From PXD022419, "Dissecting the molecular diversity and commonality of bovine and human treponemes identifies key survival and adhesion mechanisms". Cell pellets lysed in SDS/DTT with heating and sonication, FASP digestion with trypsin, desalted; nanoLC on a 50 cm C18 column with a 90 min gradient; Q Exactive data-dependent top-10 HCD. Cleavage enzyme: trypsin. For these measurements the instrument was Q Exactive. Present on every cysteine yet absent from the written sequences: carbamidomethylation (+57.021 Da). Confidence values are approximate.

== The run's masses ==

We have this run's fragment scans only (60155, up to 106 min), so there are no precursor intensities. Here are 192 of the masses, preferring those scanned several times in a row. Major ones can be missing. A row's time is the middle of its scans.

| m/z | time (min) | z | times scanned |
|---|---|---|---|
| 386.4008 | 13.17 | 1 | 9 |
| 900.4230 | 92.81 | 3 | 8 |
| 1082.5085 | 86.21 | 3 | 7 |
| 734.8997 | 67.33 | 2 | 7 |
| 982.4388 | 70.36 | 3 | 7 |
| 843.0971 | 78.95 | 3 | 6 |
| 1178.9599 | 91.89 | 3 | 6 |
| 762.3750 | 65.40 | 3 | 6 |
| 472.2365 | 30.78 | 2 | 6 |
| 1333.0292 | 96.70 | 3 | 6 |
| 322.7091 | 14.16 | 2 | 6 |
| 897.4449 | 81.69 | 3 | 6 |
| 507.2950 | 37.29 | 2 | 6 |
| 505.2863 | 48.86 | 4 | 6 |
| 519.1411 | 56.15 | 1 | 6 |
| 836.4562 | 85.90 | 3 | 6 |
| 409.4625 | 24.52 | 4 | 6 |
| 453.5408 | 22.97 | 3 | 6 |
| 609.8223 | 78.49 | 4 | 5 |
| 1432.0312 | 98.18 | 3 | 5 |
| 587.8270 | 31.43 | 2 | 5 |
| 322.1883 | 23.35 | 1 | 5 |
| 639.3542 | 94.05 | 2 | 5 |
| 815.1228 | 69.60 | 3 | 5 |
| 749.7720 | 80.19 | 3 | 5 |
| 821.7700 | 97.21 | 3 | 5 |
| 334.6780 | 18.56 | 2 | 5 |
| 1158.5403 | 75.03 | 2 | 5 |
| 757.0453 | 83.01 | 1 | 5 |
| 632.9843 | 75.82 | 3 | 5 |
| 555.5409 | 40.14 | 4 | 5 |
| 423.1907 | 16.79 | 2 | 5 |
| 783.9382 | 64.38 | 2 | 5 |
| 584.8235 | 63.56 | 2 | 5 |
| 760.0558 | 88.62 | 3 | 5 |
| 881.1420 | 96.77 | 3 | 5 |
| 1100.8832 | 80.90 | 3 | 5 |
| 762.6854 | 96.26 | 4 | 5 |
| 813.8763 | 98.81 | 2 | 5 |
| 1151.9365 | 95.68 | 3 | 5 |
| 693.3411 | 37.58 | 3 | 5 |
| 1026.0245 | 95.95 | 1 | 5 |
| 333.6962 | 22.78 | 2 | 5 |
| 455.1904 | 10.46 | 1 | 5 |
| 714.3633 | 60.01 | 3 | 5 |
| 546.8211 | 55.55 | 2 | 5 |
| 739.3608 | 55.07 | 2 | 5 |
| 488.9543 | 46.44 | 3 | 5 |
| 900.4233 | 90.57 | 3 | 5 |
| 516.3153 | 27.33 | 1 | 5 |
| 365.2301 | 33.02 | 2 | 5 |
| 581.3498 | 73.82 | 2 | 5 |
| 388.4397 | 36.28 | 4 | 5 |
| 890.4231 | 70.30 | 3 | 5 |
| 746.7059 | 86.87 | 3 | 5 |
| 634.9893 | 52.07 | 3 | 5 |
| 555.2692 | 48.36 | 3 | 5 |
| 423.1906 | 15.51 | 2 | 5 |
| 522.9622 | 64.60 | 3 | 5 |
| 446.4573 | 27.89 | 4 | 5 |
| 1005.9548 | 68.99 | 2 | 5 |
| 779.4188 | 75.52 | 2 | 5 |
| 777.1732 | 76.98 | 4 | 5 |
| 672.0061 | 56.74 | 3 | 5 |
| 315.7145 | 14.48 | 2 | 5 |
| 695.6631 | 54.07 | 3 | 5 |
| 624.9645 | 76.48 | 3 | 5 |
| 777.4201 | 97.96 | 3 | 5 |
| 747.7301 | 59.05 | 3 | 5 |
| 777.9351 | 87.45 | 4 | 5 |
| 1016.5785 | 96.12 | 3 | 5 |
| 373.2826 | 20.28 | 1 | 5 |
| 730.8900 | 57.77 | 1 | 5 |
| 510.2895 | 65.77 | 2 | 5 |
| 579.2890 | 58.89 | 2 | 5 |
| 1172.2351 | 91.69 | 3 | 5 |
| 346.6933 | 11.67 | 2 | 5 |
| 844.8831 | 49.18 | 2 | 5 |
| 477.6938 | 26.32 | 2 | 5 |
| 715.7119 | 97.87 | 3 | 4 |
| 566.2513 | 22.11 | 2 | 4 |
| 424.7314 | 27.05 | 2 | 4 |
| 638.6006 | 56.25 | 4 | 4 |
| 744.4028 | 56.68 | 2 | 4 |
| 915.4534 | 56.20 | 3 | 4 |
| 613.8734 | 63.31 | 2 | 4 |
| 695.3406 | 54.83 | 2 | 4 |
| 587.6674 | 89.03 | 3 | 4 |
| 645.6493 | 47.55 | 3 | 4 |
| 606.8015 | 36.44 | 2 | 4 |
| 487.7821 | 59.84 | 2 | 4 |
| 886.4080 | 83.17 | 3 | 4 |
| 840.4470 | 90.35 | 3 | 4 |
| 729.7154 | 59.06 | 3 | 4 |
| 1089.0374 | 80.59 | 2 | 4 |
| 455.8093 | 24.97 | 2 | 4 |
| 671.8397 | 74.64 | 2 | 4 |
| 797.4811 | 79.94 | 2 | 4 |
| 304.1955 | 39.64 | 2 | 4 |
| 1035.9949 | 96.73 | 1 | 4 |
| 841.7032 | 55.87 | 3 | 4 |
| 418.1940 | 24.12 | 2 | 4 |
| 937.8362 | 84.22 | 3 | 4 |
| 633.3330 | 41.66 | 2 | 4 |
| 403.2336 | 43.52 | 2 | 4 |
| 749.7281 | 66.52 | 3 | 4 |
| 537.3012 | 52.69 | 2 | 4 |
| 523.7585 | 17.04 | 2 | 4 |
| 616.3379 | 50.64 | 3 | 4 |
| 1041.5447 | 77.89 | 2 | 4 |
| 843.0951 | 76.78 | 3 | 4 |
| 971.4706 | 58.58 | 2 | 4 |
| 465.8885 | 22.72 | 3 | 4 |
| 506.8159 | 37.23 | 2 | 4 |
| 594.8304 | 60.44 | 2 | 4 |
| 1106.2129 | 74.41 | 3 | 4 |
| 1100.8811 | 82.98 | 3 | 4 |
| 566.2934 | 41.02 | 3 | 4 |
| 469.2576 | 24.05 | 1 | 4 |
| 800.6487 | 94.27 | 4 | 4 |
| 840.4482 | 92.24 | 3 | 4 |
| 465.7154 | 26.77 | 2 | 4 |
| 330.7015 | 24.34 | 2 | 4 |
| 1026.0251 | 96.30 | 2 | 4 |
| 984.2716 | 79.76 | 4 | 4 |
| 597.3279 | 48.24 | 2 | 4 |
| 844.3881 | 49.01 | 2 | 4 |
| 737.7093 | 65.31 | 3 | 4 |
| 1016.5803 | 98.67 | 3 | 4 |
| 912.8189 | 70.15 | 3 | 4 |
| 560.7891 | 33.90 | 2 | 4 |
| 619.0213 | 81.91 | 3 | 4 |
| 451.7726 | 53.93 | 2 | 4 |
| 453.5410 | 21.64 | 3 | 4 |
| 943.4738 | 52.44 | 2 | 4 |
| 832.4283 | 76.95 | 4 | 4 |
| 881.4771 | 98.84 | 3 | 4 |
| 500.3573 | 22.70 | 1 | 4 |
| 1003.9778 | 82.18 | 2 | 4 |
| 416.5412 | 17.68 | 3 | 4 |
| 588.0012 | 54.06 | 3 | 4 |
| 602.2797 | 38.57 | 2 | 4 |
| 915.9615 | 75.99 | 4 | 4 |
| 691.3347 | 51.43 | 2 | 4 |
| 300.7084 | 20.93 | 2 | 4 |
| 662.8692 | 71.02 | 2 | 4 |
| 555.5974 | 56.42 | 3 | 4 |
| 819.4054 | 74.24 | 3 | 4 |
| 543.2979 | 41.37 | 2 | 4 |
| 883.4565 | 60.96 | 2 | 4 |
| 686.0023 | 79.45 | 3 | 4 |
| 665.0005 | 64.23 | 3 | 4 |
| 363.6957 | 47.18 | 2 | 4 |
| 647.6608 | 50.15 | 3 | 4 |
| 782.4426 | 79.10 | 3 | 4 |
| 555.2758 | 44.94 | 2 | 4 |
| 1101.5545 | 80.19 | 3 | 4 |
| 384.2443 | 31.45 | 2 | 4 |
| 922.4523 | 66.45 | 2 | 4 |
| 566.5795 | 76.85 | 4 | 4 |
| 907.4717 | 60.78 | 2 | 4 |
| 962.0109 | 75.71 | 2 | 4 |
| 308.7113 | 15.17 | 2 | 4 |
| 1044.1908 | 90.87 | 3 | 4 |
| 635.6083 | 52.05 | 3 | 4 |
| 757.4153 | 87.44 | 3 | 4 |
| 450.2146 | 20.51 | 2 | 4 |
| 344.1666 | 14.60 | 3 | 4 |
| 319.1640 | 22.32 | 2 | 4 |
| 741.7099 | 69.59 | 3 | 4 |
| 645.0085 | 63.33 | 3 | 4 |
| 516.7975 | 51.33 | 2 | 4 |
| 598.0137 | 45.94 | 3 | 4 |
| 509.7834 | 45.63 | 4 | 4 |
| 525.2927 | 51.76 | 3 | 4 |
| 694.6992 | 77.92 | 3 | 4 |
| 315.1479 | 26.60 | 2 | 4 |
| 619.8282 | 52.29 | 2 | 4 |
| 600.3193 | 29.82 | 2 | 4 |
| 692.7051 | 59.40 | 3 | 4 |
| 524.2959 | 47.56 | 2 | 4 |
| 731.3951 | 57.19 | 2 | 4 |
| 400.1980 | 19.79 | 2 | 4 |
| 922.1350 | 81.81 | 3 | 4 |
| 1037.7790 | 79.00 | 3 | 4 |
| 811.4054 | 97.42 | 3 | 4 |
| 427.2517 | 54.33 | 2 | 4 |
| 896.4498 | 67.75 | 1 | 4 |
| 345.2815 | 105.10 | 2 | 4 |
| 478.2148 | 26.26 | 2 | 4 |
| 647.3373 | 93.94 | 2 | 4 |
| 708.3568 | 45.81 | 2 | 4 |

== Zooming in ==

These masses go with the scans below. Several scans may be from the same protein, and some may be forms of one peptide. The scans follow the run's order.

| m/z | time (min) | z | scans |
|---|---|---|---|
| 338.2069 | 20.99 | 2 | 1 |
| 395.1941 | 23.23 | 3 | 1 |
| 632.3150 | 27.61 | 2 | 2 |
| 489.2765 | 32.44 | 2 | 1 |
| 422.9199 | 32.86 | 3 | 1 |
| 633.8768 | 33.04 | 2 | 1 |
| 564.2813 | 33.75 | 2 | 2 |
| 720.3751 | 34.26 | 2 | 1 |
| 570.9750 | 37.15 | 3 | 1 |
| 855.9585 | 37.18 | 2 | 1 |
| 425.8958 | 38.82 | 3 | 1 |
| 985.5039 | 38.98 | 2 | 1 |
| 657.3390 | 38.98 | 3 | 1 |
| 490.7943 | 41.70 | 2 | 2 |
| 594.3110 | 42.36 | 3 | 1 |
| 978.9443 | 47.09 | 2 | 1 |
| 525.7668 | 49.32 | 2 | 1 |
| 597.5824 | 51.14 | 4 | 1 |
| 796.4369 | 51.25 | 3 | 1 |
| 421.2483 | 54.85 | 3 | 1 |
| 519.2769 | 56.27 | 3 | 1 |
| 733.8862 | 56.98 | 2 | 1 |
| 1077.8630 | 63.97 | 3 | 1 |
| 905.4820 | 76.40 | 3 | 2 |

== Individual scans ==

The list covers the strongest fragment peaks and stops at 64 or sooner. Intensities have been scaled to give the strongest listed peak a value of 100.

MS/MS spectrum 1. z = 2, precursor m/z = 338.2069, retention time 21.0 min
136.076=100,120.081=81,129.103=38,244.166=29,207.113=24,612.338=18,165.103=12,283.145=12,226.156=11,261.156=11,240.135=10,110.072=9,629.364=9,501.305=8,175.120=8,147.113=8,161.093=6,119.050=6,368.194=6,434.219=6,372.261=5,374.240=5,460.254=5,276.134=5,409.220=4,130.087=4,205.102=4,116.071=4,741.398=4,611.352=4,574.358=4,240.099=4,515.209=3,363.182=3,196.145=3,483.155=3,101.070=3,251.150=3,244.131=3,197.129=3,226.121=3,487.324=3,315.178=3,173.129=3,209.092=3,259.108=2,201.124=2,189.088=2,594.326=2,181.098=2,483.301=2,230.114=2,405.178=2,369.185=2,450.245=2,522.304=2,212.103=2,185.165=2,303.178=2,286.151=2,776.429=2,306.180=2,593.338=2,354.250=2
Sequences that fit: no confident match

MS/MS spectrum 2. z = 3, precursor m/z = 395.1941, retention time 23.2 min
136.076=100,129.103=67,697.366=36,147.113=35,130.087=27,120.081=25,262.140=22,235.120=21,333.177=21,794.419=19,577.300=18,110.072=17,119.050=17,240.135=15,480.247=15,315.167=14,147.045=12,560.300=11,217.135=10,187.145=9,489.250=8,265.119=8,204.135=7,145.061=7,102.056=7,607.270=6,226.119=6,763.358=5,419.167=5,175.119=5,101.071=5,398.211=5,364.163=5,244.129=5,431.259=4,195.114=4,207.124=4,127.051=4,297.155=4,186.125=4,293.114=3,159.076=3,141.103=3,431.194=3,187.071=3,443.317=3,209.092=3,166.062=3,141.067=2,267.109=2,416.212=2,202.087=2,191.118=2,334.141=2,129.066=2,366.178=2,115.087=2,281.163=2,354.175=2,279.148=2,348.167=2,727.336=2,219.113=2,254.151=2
Sequences that fit:
- YEKGEPFADK [99%]
Ion assignments: {"y1": 147.11, "y2": 262.14, "y3": 333.18, "y4": 480.25, "y5": 577.30, "y7": 763.36, "b2": 293.11, "b5": 607.27, "y1-H2O": 129.10, "y1-NH3": 130.09, "y2-H2O": 244.13, "y3-H2O": 315.17, "a2": 265.12, "int GE-CO": 159.08, "int KG": 186.13, "int GE": 187.07, "int FA-CO": 191.12, "int FA": 219.11, "int FAD": 334.14, "int GEPF": 431.19, "E immonium": 102.06, "F immonium": 120.08, "Y immonium": 136.08}

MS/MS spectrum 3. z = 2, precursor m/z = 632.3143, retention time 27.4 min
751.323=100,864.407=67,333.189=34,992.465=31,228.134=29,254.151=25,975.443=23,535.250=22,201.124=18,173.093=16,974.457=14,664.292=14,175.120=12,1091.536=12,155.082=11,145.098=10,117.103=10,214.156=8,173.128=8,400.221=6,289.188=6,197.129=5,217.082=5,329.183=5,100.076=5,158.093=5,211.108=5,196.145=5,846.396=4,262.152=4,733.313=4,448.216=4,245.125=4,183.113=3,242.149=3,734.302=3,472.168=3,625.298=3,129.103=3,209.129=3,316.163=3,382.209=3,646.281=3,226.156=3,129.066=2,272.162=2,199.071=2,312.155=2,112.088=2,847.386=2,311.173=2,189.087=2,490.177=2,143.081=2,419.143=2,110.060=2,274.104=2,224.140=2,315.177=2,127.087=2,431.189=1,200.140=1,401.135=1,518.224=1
Sequences that fit:
- ATVQISESDASR [99%]
Ion assignments: {"y1": 175.12, "y2": 262.15, "y3": 333.19, "y4": 448.22, "y5": 535.25, "y6": 664.29, "y7": 751.32, "y8": 864.41, "y9": 992.47, "y10": 1091.54, "b2": 173.09, "b3": 272.16, "b4": 400.22, "y1-NH3": 158.09, "y2-NH3": 245.13, "y3-H2O": 315.18, "y3-NH3": 316.16, "y4-NH3": 431.19, "y5-NH3": 518.22, "y6-H2O": 646.28, "y7-H2O": 733.31, "y7-NH3": 734.30, "y8-H2O": 846.40, "y8-NH3": 847.39, "y9-H2O": 974.46, "y9-NH3": 975.44, "b2-H2O": 155.08, "b3-H2O": 254.15, "b4-H2O": 382.21, "a2": 145.10, "int TV-CO": 173.13, "int TV-H2O": 183.11, "int SE-CO": 189.09, "int SE-H2O": 199.07, "int VQ-CO": 200.14, "int TV": 201.12, "int QI-CO": 214.16, "int SE": 217.08, "int VQ": 228.13, "int QI": 242.15, "int SDA": 274.10, "int TVQ-H2O": 311.17, "int TVQ": 329.18, "int SESD": 419.14, "R-NH3 immonium": 112.09}

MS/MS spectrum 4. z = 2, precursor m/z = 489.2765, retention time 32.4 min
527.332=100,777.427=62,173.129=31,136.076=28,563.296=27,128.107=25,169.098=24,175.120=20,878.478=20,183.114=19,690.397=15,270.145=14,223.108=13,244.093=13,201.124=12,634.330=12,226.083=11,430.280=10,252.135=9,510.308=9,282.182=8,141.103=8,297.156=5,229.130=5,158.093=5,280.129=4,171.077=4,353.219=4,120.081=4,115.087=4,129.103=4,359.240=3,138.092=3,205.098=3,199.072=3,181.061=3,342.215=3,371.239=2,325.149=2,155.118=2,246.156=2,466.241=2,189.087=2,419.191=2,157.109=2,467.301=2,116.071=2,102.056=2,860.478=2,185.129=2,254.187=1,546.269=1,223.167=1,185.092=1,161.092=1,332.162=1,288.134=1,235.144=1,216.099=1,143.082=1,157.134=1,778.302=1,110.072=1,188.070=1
Sequences that fit:
- VTSYPAIAR [99%]
Ion assignments: {"y1": 175.12, "y2": 246.16, "y3": 359.24, "y4": 430.28, "y5": 527.33, "y6": 690.40, "y7": 777.43, "y8": 878.48, "b2": 201.12, "y1-H2O": 157.11, "y1-NH3": 158.09, "y2-NH3": 229.13, "y3-NH3": 342.22, "y5-NH3": 510.31, "b2-H2O": 183.11, "b3-H2O": 270.15, "a2": 173.13, "int PA-CO": 141.10, "int AI-CO": 157.13, "int TS-CO": 161.09, "int PA": 169.10, "int TS-H2O": 171.08, "int AI": 185.13, "int TS": 189.09, "int PAI": 282.18, "int YPA": 332.16, "int PAIA": 353.22, "int SYPA": 419.19, "Y immonium": 136.08}

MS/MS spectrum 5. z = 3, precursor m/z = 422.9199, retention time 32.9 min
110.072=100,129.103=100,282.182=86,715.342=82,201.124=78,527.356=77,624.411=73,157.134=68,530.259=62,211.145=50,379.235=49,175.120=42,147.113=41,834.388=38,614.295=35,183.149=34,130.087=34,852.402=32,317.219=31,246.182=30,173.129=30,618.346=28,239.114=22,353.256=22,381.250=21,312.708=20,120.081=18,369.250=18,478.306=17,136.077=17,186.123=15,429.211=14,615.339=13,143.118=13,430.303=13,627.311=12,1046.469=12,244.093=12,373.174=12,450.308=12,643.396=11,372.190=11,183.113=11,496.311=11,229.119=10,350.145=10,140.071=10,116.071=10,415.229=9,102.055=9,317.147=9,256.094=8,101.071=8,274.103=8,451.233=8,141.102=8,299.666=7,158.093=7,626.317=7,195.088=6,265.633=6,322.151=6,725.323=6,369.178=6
Sequences that fit:
- TGKQDLPPLAVK [99%]
Ion assignments: {"y1": 147.11, "y2": 246.18, "y3": 317.22, "y4": 430.30, "y5": 527.36, "y6": 624.41, "y6++": 312.71, "y7++": 369.25, "b4": 415.23, "b5": 530.26, "b5++": 265.63, "y1-H2O": 129.10, "y1-NH3": 130.09, "b6-NH3": 626.32, "int PLA": 282.18, "int KQD": 372.19, "int PPLA": 379.24, "int PLAV": 381.25, "int GKQD": 429.21, "int PPLAV": 478.31, "Q immonium": 101.07}

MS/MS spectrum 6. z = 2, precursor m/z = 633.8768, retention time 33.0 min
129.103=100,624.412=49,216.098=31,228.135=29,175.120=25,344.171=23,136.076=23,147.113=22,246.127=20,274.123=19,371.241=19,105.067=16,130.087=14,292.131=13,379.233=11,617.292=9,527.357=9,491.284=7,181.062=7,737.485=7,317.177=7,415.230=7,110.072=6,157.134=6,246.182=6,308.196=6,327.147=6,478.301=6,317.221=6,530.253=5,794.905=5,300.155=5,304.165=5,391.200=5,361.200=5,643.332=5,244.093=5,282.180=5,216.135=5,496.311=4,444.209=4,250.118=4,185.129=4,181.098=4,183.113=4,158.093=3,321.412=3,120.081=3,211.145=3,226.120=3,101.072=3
Same neutral mass as scan 5, in a different charge state and at about the same time. Recurring here: scan 5's b4, b5, y1, y2, y3, y5 and y6.
Sequences that fit:
- TGKQDLPPLAVK [99%]
Ion assignments: {"y1": 147.11, "y2": 246.18, "y3": 317.22, "y5": 527.36, "y6": 624.41, "y7": 737.49, "b4": 415.23, "b5": 530.25, "b6": 643.33, "y1-H2O": 129.10, "y1-NH3": 130.09, "int PLA": 282.18, "int LPP": 308.20, "int PPLA": 379.23, "int PPLAV": 478.30, "Q immonium": 101.07}

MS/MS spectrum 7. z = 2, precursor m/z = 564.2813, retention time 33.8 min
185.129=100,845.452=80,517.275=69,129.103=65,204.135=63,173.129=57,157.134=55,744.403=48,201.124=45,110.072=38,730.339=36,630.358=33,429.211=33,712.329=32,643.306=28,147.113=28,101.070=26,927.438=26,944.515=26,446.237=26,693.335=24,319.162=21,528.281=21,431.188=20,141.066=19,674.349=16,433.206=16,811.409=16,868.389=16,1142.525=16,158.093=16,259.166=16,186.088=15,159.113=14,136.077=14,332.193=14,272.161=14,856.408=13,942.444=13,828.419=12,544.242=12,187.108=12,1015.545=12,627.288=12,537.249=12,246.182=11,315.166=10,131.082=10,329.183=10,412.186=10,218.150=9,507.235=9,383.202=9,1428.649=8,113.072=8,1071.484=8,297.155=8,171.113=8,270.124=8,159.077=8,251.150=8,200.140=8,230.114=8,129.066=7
Sequences that fit:
- SIAYSVTACR [90%]
Ion assignments: {"y4": 507.24, "y6": 693.34, "y7": 856.41, "y8": 927.44, "b2": 201.12, "b3": 272.16, "y1-NH3": 158.09, "a2": 173.13, "Y immonium": 136.08}
Another precursor seems to contribute: LAVTNIANNAK, charge 2, m/z 564.82; its peaks: y1 147.11, b2 185.13, y2 218.15, y3 332.19, y4 446.24, y5 517.28, y6 630.36, y7 744.40, y8 845.45, y9 944.52

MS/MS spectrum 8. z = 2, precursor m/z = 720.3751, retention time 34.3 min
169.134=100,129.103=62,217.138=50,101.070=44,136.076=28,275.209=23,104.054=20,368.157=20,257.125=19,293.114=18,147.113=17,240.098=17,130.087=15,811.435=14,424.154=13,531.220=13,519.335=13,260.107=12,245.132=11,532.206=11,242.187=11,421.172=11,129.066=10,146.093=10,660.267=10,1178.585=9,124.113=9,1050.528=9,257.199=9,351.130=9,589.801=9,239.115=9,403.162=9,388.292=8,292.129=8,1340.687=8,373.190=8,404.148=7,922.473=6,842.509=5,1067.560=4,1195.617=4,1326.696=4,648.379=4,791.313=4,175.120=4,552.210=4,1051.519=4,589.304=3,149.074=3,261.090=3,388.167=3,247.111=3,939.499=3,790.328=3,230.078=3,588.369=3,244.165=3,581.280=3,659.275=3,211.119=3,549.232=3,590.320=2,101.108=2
Sequences that fit:
- LMQQQYEMLKK [99%]
Ion assignments: {"y1": 147.11, "y2": 275.21, "y3": 388.29, "y4": 519.34, "y5": 648.38, "y6": 811.44, "y7": 939.50, "y8": 1067.56, "y9": 1195.62, "b2": 245.13, "b3": 373.19, "y1-H2O": 129.10, "y1-NH3": 130.09, "y2-H2O": 257.20, "y7-NH3": 922.47, "y8-NH3": 1050.53, "y9-NH3": 1178.59, "y9-H2O++": 589.30, "y9-NH3++": 589.80, "a2": 217.14, "int MQQ": 388.17, "int QYE-H2O": 403.16, "int QYE": 421.17, "int YEM": 424.15, "int QQYE": 549.23, "int QYEM": 552.21, "Q immonium": 101.07, "K immonium": 101.11, "M immonium": 104.05, "Y immonium": 136.08}

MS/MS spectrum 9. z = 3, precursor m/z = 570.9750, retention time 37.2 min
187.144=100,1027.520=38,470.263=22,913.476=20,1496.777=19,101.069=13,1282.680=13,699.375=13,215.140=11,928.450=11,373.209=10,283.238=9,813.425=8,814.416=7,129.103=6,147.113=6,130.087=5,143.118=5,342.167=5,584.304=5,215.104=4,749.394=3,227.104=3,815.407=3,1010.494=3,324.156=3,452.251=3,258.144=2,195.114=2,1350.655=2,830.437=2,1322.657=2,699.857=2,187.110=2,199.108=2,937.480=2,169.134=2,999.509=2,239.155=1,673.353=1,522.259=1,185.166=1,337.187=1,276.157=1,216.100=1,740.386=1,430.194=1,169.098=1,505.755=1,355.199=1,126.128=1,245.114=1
Sequences that fit:
- TIVDTNIRVDNPPEK [99%]
Ion assignments: {"y1": 147.11, "y2": 276.16, "y3": 373.21, "y3++": 187.11, "y4": 470.26, "y5": 584.30, "y11": 1282.68, "y13": 1496.78, "b2": 215.14, "y1-H2O": 129.10, "y1-NH3": 130.09, "y2-H2O": 258.14, "y3-H2O": 355.20, "y4-H2O": 452.25, "y8-NH3": 937.48, "b7-NH3": 740.39, "a2": 187.14, "int PP": 195.11, "int PE-CO": 199.11, "int VD": 215.10, "int TN": 216.10, "int PE": 227.10, "int PPE": 324.16, "int VDTN": 430.19}

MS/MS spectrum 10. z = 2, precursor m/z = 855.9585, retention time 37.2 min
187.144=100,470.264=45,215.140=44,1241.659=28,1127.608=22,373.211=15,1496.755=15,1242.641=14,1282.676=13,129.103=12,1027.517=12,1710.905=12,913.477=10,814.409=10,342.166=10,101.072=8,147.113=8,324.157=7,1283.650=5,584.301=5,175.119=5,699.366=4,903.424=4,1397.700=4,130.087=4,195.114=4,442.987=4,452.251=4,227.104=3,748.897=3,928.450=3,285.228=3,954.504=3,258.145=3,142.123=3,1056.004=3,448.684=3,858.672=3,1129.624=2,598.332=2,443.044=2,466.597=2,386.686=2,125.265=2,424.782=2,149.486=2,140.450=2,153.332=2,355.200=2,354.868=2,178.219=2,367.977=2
The same neutral mass as scan 9, in a different charge state and at about the same time. Shared peaks include scan 9's b2, y1, y3, y4, y5, y11 and y13.
Sequences that fit:
- TIVDTNIRVDNPPEK [99%]
Ion assignments: {"y1": 147.11, "y3": 373.21, "y4": 470.26, "y5": 584.30, "y8": 954.50, "y11": 1282.68, "y12": 1397.70, "y12++": 699.37, "y13": 1496.76, "y13++": 748.90, "b2": 215.14, "b10": 1127.61, "b11": 1241.66, "y1-H2O": 129.10, "y1-NH3": 130.09, "y2-H2O": 258.15, "y3-H2O": 355.20, "y4-H2O": 452.25, "a2": 187.14, "prec": 1710.91, "int PP": 195.11, "int PE": 227.10, "int PPE": 324.16}

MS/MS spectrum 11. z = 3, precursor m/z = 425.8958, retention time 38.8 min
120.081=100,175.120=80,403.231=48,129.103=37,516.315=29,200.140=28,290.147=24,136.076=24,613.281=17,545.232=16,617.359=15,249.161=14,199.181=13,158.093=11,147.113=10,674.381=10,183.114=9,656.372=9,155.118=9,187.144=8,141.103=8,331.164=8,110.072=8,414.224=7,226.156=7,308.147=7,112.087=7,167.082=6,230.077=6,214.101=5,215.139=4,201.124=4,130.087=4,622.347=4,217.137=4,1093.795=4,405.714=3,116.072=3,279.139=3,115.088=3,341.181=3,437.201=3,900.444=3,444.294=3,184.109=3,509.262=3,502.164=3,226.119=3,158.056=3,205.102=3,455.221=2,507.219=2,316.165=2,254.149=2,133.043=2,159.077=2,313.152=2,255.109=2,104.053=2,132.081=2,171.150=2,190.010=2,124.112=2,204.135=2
Sequences that fit:
- PKDNFGTLIDR [99%]
Ion assignments: {"y1": 175.12, "y2": 290.15, "y3": 403.23, "y4": 516.32, "y5": 617.36, "y6": 674.38, "b2": 226.16, "b3": 341.18, "b4": 455.22, "y1-NH3": 158.09, "y6-H2O": 656.37, "int GT": 159.08, "int TL-CO": 187.14, "int TL": 215.14, "int DN": 230.08, "R-NH3 immonium": 112.09, "F immonium": 120.08}

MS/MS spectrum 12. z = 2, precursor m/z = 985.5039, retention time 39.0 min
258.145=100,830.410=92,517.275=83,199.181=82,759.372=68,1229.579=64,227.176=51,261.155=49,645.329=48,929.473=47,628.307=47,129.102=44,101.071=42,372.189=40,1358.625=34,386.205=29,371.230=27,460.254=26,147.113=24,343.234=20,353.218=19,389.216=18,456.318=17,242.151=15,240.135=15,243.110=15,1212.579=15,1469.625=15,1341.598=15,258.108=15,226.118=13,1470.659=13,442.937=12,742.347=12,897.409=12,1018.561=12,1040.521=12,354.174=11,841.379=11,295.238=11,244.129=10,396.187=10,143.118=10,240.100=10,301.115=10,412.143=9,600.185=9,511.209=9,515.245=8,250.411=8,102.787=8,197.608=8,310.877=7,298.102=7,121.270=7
Sequences that fit:
- ILSGLQEGDQVANQGAQNK [99%]
Ion assignments: {"y1": 147.11, "y2": 261.16, "y3": 389.22, "y4": 460.25, "y5": 517.28, "y6": 645.33, "y7": 759.37, "y8": 830.41, "y9": 929.47, "y12": 1229.58, "y13": 1358.63, "b2": 227.18, "b4": 371.23, "y1-H2O": 129.10, "y2-NH3": 244.13, "y3-NH3": 372.19, "y6-NH3": 628.31, "y7-NH3": 742.35, "y10-NH3": 1040.52, "y12-NH3": 1212.58, "y13-NH3": 1341.60, "b4-H2O": 353.22, "a2": 199.18, "a4": 343.23, "int LSG-H2O": 240.14, "int LQ": 242.15, "int NQ": 243.11, "int QE": 258.11, "int LSG": 258.15, "int GDQ": 301.12, "int SGLQ": 386.21, "Q immonium": 101.07}

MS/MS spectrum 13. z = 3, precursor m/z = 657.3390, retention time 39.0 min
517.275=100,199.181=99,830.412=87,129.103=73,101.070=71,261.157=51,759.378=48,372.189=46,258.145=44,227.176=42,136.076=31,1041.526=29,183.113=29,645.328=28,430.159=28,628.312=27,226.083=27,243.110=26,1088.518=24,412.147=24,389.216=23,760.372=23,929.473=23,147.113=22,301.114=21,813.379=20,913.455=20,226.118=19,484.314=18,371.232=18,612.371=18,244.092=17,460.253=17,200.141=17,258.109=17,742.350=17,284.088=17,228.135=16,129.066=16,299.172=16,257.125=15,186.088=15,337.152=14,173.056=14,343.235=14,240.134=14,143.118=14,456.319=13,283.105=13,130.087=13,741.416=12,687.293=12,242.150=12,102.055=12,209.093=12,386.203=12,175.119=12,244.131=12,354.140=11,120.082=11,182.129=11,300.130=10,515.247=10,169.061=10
Same neutral mass as scan 12, at another charge and at about the same time. The peaks in common include that scan's y2, y3, y4, y5, y6, y7, y8 and y9.
Sequences that fit:
- ILSGLQEGDQVANQGAQNK [99%]
Ion assignments: {"y1": 147.11, "y2": 261.16, "y3": 389.22, "y4": 460.25, "y5": 517.28, "y6": 645.33, "y7": 759.38, "y8": 830.41, "y9": 929.47, "b2": 227.18, "b4": 371.23, "b5": 484.31, "b6": 612.37, "b7": 741.42, "b10": 1041.53, "y1-H2O": 129.10, "y1-NH3": 130.09, "y2-NH3": 244.13, "y3-NH3": 372.19, "y6-NH3": 628.31, "y7-NH3": 742.35, "y8-NH3": 813.38, "a2": 199.18, "a4": 343.24, "a5": 456.32, "int GA": 129.07, "int GD": 173.06, "int AN": 186.09, "int QV-CO": 200.14, "int QV": 228.14, "int LSG-H2O": 240.13, "int LQ": 242.15, "int NQ": 243.11, "int DQ": 244.09, "int QGA": 257.13, "int QE": 258.11, "int LSG": 258.15, "int GLQ": 299.17, "int NQG": 300.13, "int GDQ": 301.11, "int SGLQ": 386.20, "int QEGD": 430.16, "Q immonium": 101.07, "E immonium": 102.06}

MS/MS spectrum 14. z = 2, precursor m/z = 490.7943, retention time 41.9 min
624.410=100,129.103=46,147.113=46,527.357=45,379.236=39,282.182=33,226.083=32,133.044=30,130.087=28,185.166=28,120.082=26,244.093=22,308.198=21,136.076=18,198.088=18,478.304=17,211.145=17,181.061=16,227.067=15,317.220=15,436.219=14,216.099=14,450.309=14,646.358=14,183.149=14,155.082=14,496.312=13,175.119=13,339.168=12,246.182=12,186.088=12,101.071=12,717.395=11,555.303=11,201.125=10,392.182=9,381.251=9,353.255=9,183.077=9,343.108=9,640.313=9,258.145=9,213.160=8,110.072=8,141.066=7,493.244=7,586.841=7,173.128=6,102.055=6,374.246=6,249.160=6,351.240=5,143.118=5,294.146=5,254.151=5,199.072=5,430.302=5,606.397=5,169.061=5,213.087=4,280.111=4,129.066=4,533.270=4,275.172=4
Relative to scan 5, the neutral mass is about 286.16 Da lighter. The peaks in common include that scan's y1, y2, y3, y4, y5 and y6. Shifted by that mass: that scan's b5 to 244.09 (b2 here).
Sequences that fit:
- QDLPPLAVK [99%]
Ion assignments: {"y1": 147.11, "y2": 246.18, "y3": 317.22, "y4": 430.30, "y5": 527.36, "y6": 624.41, "b2": 244.09, "y1-H2O": 129.10, "y1-NH3": 130.09, "b2-H2O": 226.08, "b2-NH3": 227.07, "b3-H2O": 339.17, "b4-H2O": 436.22, "b5-H2O": 533.27, "b6-H2O": 646.36, "b7-H2O": 717.40, "a1": 101.07, "a2": 216.10, "int LP-CO": 183.15, "int LP": 211.15, "int PLA": 282.18, "int LPP": 308.20, "int PPLA": 379.24, "int PLAV": 381.25, "int PPLAV": 478.30}

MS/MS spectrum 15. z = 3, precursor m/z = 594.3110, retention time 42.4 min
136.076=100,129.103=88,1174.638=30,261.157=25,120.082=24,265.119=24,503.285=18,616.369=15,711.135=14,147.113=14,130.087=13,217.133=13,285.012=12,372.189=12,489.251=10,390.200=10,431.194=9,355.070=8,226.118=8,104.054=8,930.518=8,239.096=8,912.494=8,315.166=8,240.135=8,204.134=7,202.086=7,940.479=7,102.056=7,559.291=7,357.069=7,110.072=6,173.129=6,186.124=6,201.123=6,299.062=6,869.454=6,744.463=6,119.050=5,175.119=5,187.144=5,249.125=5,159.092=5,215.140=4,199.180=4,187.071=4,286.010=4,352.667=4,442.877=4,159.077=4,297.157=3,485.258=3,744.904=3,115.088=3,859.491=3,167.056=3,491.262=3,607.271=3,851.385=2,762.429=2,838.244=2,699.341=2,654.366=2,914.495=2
Relative to scan 2, this peptide measures about 597.35 Da heavier. The peaks in common include scan 2's b5 and y1. Moved by the same mass: scan 2's y2 to 859.49 (y8 here), y3 to 930.52 (y9 here), y5 to 1174.64 (y11 here).
Sequences that fit:
- YEKGEPFADKILEGGK [99%]
Ion assignments: {"y1": 147.11, "y2": 204.13, "y3": 261.16, "y4": 390.20, "y5": 503.29, "y6": 616.37, "y7": 744.46, "y8": 859.49, "y9": 930.52, "y11": 1174.64, "y14++": 744.90, "b5": 607.27, "b6++": 352.67, "b7": 851.39, "y1-H2O": 129.10, "y1-NH3": 130.09, "y2-H2O": 186.12, "y4-H2O": 372.19, "a2": 265.12, "int GE-CO": 159.08, "int GE": 187.07, "int EKG-H2O": 297.16, "int EKG": 315.17, "int GEPF": 431.19, "int PFADK": 559.29, "E immonium": 102.06, "F immonium": 120.08, "Y immonium": 136.08}

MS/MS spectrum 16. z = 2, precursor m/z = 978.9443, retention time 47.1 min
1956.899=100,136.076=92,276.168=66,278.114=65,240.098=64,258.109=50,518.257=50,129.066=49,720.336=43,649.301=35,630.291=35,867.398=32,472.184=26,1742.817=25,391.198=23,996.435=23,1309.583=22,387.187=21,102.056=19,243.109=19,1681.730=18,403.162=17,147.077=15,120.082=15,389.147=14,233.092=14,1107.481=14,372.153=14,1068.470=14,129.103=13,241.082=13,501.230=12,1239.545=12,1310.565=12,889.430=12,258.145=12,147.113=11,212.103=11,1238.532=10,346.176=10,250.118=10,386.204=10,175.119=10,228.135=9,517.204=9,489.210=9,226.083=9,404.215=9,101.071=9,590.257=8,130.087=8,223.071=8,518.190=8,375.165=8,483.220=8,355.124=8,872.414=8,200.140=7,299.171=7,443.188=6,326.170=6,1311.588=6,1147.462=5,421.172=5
Sequences that fit:
- EQYNLANQEFAMNQEK [99%]
Ion assignments: {"y1": 147.11, "y3": 404.22, "y4": 518.26, "y5": 649.30, "y6": 720.34, "y7": 867.40, "y11": 1309.58, "b2": 258.11, "b3": 421.17, "b14": 1681.73, "y1-H2O": 129.10, "y1-NH3": 130.09, "y2-H2O": 258.15, "y3-H2O": 386.20, "y3-NH3": 387.19, "y4-NH3": 501.23, "y9-NH3": 1107.48, "b2-H2O": 240.10, "b2-NH3": 241.08, "b3-H2O": 403.16, "b4-H2O": 517.20, "b4-NH3": 518.19, "b5-H2O": 630.29, "a1": 102.06, "int NL-CO": 200.14, "int NL": 228.14, "int NQ": 243.11, "int YN-CO": 250.12, "int YN": 278.11, "int NLA": 299.17, "int NQE": 372.15, "int YNL": 391.20, "int ANQE": 443.19, "Q immonium": 101.07, "F immonium": 120.08, "Y immonium": 136.08}

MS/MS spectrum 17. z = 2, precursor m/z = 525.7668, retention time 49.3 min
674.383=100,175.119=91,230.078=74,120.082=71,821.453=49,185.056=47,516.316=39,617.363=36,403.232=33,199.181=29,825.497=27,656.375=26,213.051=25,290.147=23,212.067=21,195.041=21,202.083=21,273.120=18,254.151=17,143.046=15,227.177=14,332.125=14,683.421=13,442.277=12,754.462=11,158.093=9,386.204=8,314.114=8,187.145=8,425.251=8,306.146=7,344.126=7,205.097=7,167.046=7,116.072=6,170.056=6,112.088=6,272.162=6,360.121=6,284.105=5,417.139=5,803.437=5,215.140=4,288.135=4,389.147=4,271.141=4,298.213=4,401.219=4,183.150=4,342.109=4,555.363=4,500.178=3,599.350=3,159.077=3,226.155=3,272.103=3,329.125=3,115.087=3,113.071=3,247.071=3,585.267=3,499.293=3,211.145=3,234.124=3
Relative to scan 11, the neutral mass is about 225.15 Da lighter. Recurring here: scan 11's y1, y2, y3, y4, y5 and y6. Moved by the same mass: scan 11's b4 to 230.08 (b2 here).
Sequences that fit:
- DNFGTLIDR [99%]
Ion assignments: {"y1": 175.12, "y2": 290.15, "y3": 403.23, "y4": 516.32, "y5": 617.36, "y6": 674.38, "y7": 821.45, "b2": 230.08, "y1-NH3": 158.09, "y2-NH3": 273.12, "y3-NH3": 386.20, "y4-NH3": 499.29, "y5-H2O": 599.35, "y6-H2O": 656.38, "y7-H2O": 803.44, "b2-H2O": 212.07, "b2-NH3": 213.05, "b3-NH3": 360.12, "b4-NH3": 417.14, "a2": 202.08, "int GT": 159.08, "int TL-CO": 187.15, "int FG": 205.10, "int TL": 215.14, "int GTL-H2O": 254.15, "int GTL": 272.16, "int FGT-H2O": 288.14, "int FGT": 306.15, "R-NH3 immonium": 112.09, "F immonium": 120.08}
Another precursor seems to contribute: LLAAGAIPIGR, charge 2, m/z 526.34; its peaks: b2 227.18, b3 298.21, y4 442.28, y5 555.36, y7 683.42, y8 754.46, y9 825.50

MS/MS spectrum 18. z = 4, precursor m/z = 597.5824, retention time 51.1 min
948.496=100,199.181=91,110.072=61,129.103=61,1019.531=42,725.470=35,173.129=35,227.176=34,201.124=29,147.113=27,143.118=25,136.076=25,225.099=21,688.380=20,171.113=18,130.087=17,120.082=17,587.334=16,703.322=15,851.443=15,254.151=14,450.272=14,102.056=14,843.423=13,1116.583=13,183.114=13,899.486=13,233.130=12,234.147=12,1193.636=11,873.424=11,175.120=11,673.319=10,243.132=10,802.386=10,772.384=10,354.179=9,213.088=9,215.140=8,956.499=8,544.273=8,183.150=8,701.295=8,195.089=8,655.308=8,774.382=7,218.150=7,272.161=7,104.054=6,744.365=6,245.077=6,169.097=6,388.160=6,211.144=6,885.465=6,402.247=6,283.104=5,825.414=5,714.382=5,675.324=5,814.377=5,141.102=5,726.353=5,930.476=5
Sequences that fit:
- ILEGGKTEAVAVTVAPYTHGFVK [90%]
Ion assignments: {"y1": 147.11, "y4": 450.27, "y5": 587.33, "y6": 688.38, "y7": 851.44, "y8": 948.50, "y9": 1019.53, "b2": 227.18, "b9": 899.49, "y1-H2O": 129.10, "y1-NH3": 130.09, "a2": 199.18, "int AP-CO": 141.10, "int AV-CO": 143.12, "int AP": 169.10, "int AV": 171.11, "int VT-CO": 173.13, "int VT-H2O": 183.11, "int HG": 195.09, "int VT": 201.12, "int LE-CO": 215.14, "int LE": 243.13, "int AVT-H2O": 254.15, "int AVT": 272.16, "int PYTHGF": 703.32, "E immonium": 102.06, "H immonium": 110.07, "F immonium": 120.08, "Y immonium": 136.08}

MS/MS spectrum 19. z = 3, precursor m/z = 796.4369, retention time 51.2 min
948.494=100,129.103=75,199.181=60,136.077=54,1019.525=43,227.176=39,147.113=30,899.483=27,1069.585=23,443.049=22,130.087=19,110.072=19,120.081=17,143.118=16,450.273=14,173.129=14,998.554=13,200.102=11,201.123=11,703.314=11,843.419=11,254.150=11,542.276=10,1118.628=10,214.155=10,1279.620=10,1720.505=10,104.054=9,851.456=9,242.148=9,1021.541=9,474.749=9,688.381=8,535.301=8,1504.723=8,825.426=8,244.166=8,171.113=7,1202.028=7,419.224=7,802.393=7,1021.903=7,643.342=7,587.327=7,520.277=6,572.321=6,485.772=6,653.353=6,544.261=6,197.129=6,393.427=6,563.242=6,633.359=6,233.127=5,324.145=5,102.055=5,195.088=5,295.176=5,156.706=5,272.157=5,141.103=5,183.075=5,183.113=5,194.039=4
The same neutral mass as scan 18, in a different charge state and at about the same time. Recurring here: that scan's b9, y1, y4, y5, y6, y7, y8 and y9.
Sequences that fit:
- ILEGGKTEAVAVTVAPYTHGFVK [99%]
Ion assignments: {"y1": 147.11, "y3++": 197.13, "y4": 450.27, "y5": 587.33, "y6": 688.38, "y7": 851.46, "y8": 948.49, "y8++": 474.75, "y9": 1019.53, "b2": 227.18, "b9": 899.48, "b10": 998.55, "b11": 1069.59, "b11++": 535.30, "y1-H2O": 129.10, "y1-NH3": 130.09, "a2": 199.18, "int AV-CO": 143.12, "int AV": 171.11, "int VT-CO": 173.13, "int VT-H2O": 183.11, "int HG": 195.09, "int VT": 201.12, "int AVA": 242.15, "E immonium": 102.06, "H immonium": 110.07, "F immonium": 120.08, "Y immonium": 136.08}

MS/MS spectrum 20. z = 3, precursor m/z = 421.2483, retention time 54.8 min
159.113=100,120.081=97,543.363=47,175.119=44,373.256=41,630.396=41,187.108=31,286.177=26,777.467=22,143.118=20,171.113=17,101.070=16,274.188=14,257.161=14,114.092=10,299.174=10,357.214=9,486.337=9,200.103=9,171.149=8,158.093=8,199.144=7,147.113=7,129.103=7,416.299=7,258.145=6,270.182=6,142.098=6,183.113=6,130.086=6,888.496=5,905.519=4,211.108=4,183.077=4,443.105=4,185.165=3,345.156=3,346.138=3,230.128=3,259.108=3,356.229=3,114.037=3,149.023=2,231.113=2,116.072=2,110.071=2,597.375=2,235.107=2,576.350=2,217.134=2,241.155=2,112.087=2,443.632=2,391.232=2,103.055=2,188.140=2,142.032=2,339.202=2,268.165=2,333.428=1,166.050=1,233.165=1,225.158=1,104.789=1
Sequences that fit:
- SVVAQFSGIVVR [99%]
Ion assignments: {"y1": 175.12, "y2": 274.19, "y3": 373.26, "y4": 486.34, "y5": 543.36, "y6": 630.40, "y7": 777.47, "y8": 905.52, "b2": 187.11, "b3": 286.18, "b4": 357.21, "y1-NH3": 158.09, "y2-NH3": 257.16, "y3-NH3": 356.23, "y8-NH3": 888.50, "b3-H2O": 268.17, "b4-H2O": 339.20, "a2": 159.11, "int VA-CO": 143.12, "int VA": 171.11, "int VV-CO": 171.15, "int VV": 199.14, "int AQ": 200.10, "int FS": 235.11, "int SGI": 258.15, "int VVA": 270.18, "int VAQ": 299.17, "Q immonium": 101.07, "R-NH3 immonium": 112.09, "F immonium": 120.08}

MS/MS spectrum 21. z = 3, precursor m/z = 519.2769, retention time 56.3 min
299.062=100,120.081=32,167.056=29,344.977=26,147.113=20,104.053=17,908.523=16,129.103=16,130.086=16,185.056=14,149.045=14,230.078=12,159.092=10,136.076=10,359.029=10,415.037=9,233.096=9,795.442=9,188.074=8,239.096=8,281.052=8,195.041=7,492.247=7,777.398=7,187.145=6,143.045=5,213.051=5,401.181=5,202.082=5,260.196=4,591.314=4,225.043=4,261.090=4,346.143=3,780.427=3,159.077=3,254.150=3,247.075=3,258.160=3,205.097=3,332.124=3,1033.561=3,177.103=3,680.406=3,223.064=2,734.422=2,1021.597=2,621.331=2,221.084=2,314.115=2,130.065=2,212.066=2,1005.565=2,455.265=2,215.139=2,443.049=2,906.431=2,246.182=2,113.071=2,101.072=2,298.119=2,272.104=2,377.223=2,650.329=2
Compared with scan 17, the neutral mass is about 505.29 Da heavier. The peaks in common include scan 17's b2. Shifted by that mass: that scan's y1 to 680.41 (y5 here), y2 to 795.44 (y6 here), y3 to 908.52 (y7 here), y4 to 1021.60 (y8 here).
Sequences that fit:
- DNFGTLIDRTYLK [99%]
Ion assignments: {"y1": 147.11, "y2": 260.20, "y5": 680.41, "y6": 795.44, "y7": 908.52, "y8": 1021.60, "b2": 230.08, "y1-H2O": 129.10, "y1-NH3": 130.09, "b2-H2O": 212.07, "b2-NH3": 213.05, "a2": 202.08, "F immonium": 120.08, "Y immonium": 136.08}
Another precursor seems to contribute: MEWVDMVK, charge 2, m/z 519.25; its peaks: y2 246.18, b2 261.09, y3 377.22, y4 492.25, y5 591.31, y6 777.40

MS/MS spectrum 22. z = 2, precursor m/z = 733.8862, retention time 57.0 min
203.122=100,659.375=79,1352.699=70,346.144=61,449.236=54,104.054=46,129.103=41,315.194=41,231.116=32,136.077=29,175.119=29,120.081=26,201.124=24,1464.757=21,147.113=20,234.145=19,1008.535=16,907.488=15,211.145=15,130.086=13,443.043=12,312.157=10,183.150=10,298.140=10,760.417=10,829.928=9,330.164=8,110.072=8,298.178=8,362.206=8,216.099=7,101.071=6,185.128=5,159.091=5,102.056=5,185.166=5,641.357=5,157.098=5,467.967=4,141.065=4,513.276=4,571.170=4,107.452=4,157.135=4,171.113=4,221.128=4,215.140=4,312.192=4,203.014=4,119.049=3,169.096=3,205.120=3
Sequences that fit:
- MVDLTFTPISQSK [99%]
Ion assignments: {"y1": 147.11, "y2": 234.15, "y3": 362.21, "y4": 449.24, "y6": 659.38, "y7": 760.42, "y8": 907.49, "y9": 1008.54, "b2": 231.12, "b3": 346.14, "y1-H2O": 129.10, "y1-NH3": 130.09, "y6-H2O": 641.36, "a2": 203.12, "int PI-CO": 183.15, "int IS": 201.12, "int PI": 211.15, "int LT": 215.14, "int SQ": 216.10, "int PIS": 298.18, "int DLT-H2O": 312.16, "int TPI": 312.19, "int DLT": 330.16, "Q immonium": 101.07, "M immonium": 104.05, "F immonium": 120.08}

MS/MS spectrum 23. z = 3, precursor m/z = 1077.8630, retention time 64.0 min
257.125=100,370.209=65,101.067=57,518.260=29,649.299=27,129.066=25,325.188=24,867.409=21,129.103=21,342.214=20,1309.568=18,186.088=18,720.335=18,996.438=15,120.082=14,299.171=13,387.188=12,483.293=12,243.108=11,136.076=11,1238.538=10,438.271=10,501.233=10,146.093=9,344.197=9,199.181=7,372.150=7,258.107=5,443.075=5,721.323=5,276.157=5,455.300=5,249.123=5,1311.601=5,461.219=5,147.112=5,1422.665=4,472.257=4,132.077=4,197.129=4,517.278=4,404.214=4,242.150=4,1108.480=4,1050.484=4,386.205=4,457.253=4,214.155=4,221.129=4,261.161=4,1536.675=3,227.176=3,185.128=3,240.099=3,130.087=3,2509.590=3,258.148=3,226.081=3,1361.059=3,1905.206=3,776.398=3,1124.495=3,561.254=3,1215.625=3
Compared with scan 16, this peptide measures about 1274.69 Da heavier. The peaks in common include scan 16's y1, y3, y4, y5, y6, y7 and y11.
Sequences that fit:
- AGQLIFTLDSTKEQYNLANQEFAMNQEK [99%]
Ion assignments: {"y1": 147.11, "y2": 276.16, "y3": 404.21, "y4": 518.26, "y5": 649.30, "y6": 720.34, "y7": 867.41, "y8": 996.44, "y9": 1124.50, "y10": 1238.54, "y11": 1309.57, "y12": 1422.67, "b2": 129.07, "b3": 257.13, "b4": 370.21, "b5": 483.29, "y1-H2O": 129.10, "y1-NH3": 130.09, "y2-H2O": 258.15, "y3-H2O": 386.21, "y3-NH3": 387.19, "y4-NH3": 501.23, "b3-NH3": 240.10, "a4": 342.21, "a5": 455.30, "int LA": 185.13, "int GQ": 186.09, "int LI-CO": 199.18, "int QL-CO": 214.16, "int FT-CO": 221.13, "int LI": 227.18, "int QL": 242.15, "int NQ": 243.11, "int FT": 249.12, "int EQ": 258.11, "int IF": 261.16, "int GQL": 299.17, "int NQE": 372.15, "F immonium": 120.08, "Y immonium": 136.08}

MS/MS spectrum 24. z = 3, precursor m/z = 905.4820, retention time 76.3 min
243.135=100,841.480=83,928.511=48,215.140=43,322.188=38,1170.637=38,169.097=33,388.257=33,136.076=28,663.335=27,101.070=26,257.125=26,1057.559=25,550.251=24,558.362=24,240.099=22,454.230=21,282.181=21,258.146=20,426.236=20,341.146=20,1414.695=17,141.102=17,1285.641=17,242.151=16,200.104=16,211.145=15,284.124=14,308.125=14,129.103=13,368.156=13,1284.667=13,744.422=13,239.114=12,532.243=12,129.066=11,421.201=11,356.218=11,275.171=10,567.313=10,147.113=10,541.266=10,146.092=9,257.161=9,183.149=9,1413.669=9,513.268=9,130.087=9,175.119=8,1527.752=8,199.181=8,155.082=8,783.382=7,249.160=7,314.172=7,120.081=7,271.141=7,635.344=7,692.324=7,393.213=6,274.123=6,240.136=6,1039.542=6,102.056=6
Sequences that fit:
- IEISGYIEAAQQQILESPGEGIIQK [99%]
Ion assignments: {"y1": 147.11, "y2": 275.17, "y3": 388.26, "y5": 558.36, "y7": 744.42, "y8": 841.48, "y9": 928.51, "y10": 1057.56, "y11": 1170.64, "b2": 243.14, "b3": 356.22, "b6": 663.34, "y1-H2O": 129.10, "y1-NH3": 130.09, "y2-H2O": 257.16, "y2-NH3": 258.15, "y10-H2O": 1039.54, "b12-H2O": 1285.64, "b13-NH3": 1414.70, "a2": 215.14, "a6": 635.34, "int PG": 155.08, "int AQ": 200.10, "int QI": 242.15, "int QQ": 257.13, "int AAQ": 271.14, "int PGE": 284.12, "int SGY": 308.13, "int IEA": 314.17, "int PGEG": 341.15, "int PGEGI": 454.23, "int PGEGII": 567.31, "Q immonium": 101.07, "E immonium": 102.06, "Y immonium": 136.08}

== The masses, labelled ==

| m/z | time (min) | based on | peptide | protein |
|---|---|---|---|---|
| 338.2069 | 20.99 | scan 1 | unlabelled | - |
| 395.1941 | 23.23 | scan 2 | YEKGEPFADK | Efflux RND transporter periplasmic adaptor subunit (A0A0B7GRZ7) |
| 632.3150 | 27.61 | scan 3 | ATVQISESDASR | Efflux RND transporter periplasmic adaptor subunit (A0A0B7GRZ7) |
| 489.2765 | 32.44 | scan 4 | VTSYPAIAR | Efflux RND transporter periplasmic adaptor subunit (A0A0B7GRZ7) |
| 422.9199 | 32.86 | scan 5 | TGKQDLPPLAVK | Efflux RND transporter periplasmic adaptor subunit (A0A0B7GRZ7) |
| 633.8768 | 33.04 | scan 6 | TGKQDLPPLAVK | Efflux RND transporter periplasmic adaptor subunit (A0A0B7GRZ7) |
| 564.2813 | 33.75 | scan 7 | SIAYSVTACR | DUF2804 family protein (A0A0B7GUL0) |
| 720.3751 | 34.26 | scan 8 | LMQQQYEMLKK | Efflux RND transporter periplasmic adaptor subunit (A0A0B7GRZ7) |
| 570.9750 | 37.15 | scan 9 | TIVDTNIRVDNPPEK | Efflux RND transporter periplasmic adaptor subunit (A0A0B7GRZ7) |
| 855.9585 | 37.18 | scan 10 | TIVDTNIRVDNPPEK | Efflux RND transporter periplasmic adaptor subunit (A0A0B7GRZ7) |
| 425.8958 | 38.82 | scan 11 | PKDNFGTLIDR | Efflux RND transporter periplasmic adaptor subunit (A0A0B7GRZ7) |
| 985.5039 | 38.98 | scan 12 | ILSGLQEGDQVANQGAQNK | Efflux RND transporter periplasmic adaptor subunit (A0A0B7GRZ7) |
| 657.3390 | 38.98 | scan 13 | ILSGLQEGDQVANQGAQNK | Efflux RND transporter periplasmic adaptor subunit (A0A0B7GRZ7) |
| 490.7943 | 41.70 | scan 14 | QDLPPLAVK | Efflux RND transporter periplasmic adaptor subunit (A0A0B7GRZ7) |
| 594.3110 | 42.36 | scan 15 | YEKGEPFADKILEGGK | Efflux RND transporter periplasmic adaptor subunit (A0A0B7GRZ7) |
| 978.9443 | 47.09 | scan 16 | EQYNLANQEFAMNQEK | Efflux RND transporter periplasmic adaptor subunit (A0A0B7GRZ7) |
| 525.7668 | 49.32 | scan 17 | DNFGTLIDR | Efflux RND transporter periplasmic adaptor subunit (A0A0B7GRZ7) |
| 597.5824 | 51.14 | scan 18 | ILEGGKTEAVAVTVAPYTHGFVK | Efflux RND transporter periplasmic adaptor subunit (A0A0B7GRZ7) |
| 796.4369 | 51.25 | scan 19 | ILEGGKTEAVAVTVAPYTHGFVK | Efflux RND transporter periplasmic adaptor subunit (A0A0B7GRZ7) |
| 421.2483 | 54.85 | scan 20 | SVVAQFSGIVVR | Efflux RND transporter periplasmic adaptor subunit (A0A0B7GRZ7) |
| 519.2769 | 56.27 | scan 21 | DNFGTLIDRTYLK | Efflux RND transporter periplasmic adaptor subunit (A0A0B7GRZ7) |
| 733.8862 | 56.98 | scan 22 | MVDLTFTPISQSK | DUF2804 family protein (A0A0B7GUL0) |
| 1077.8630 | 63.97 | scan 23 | AGQLIFTLDSTKEQYNLANQEFAMNQEK | Efflux RND transporter periplasmic adaptor subunit (A0A0B7GRZ7) |
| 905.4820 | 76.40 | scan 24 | IEISGYIEAAQQQILESPGEGIIQK | Efflux RND transporter periplasmic adaptor subunit (A0A0B7GRZ7) |

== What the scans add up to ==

- Scans 2, 3, 4, 5, 6, 8, 9, 10, 11, 12, 13, 14, 15, 16, 17, 18, 19, 20, 21, 23 and 24: 17 peptides of Efflux RND transporter periplasmic adaptor subunit (FUT82_12195, A0A0B7GRZ7, Treponema phagedenis). These scans cover residues 41-52, 60-84, 95-122, 132-142, 148-159, 170-196, 219-227, 234-248 and 277-328 of its 332 residues.
- Scans 7 and 22: 2 peptides of DUF2804 family protein (FUT82_05505, A0A0B7GUL0, Treponema phagedenis). These scans cover residues 118-127 and 299-311 of its 358 residues.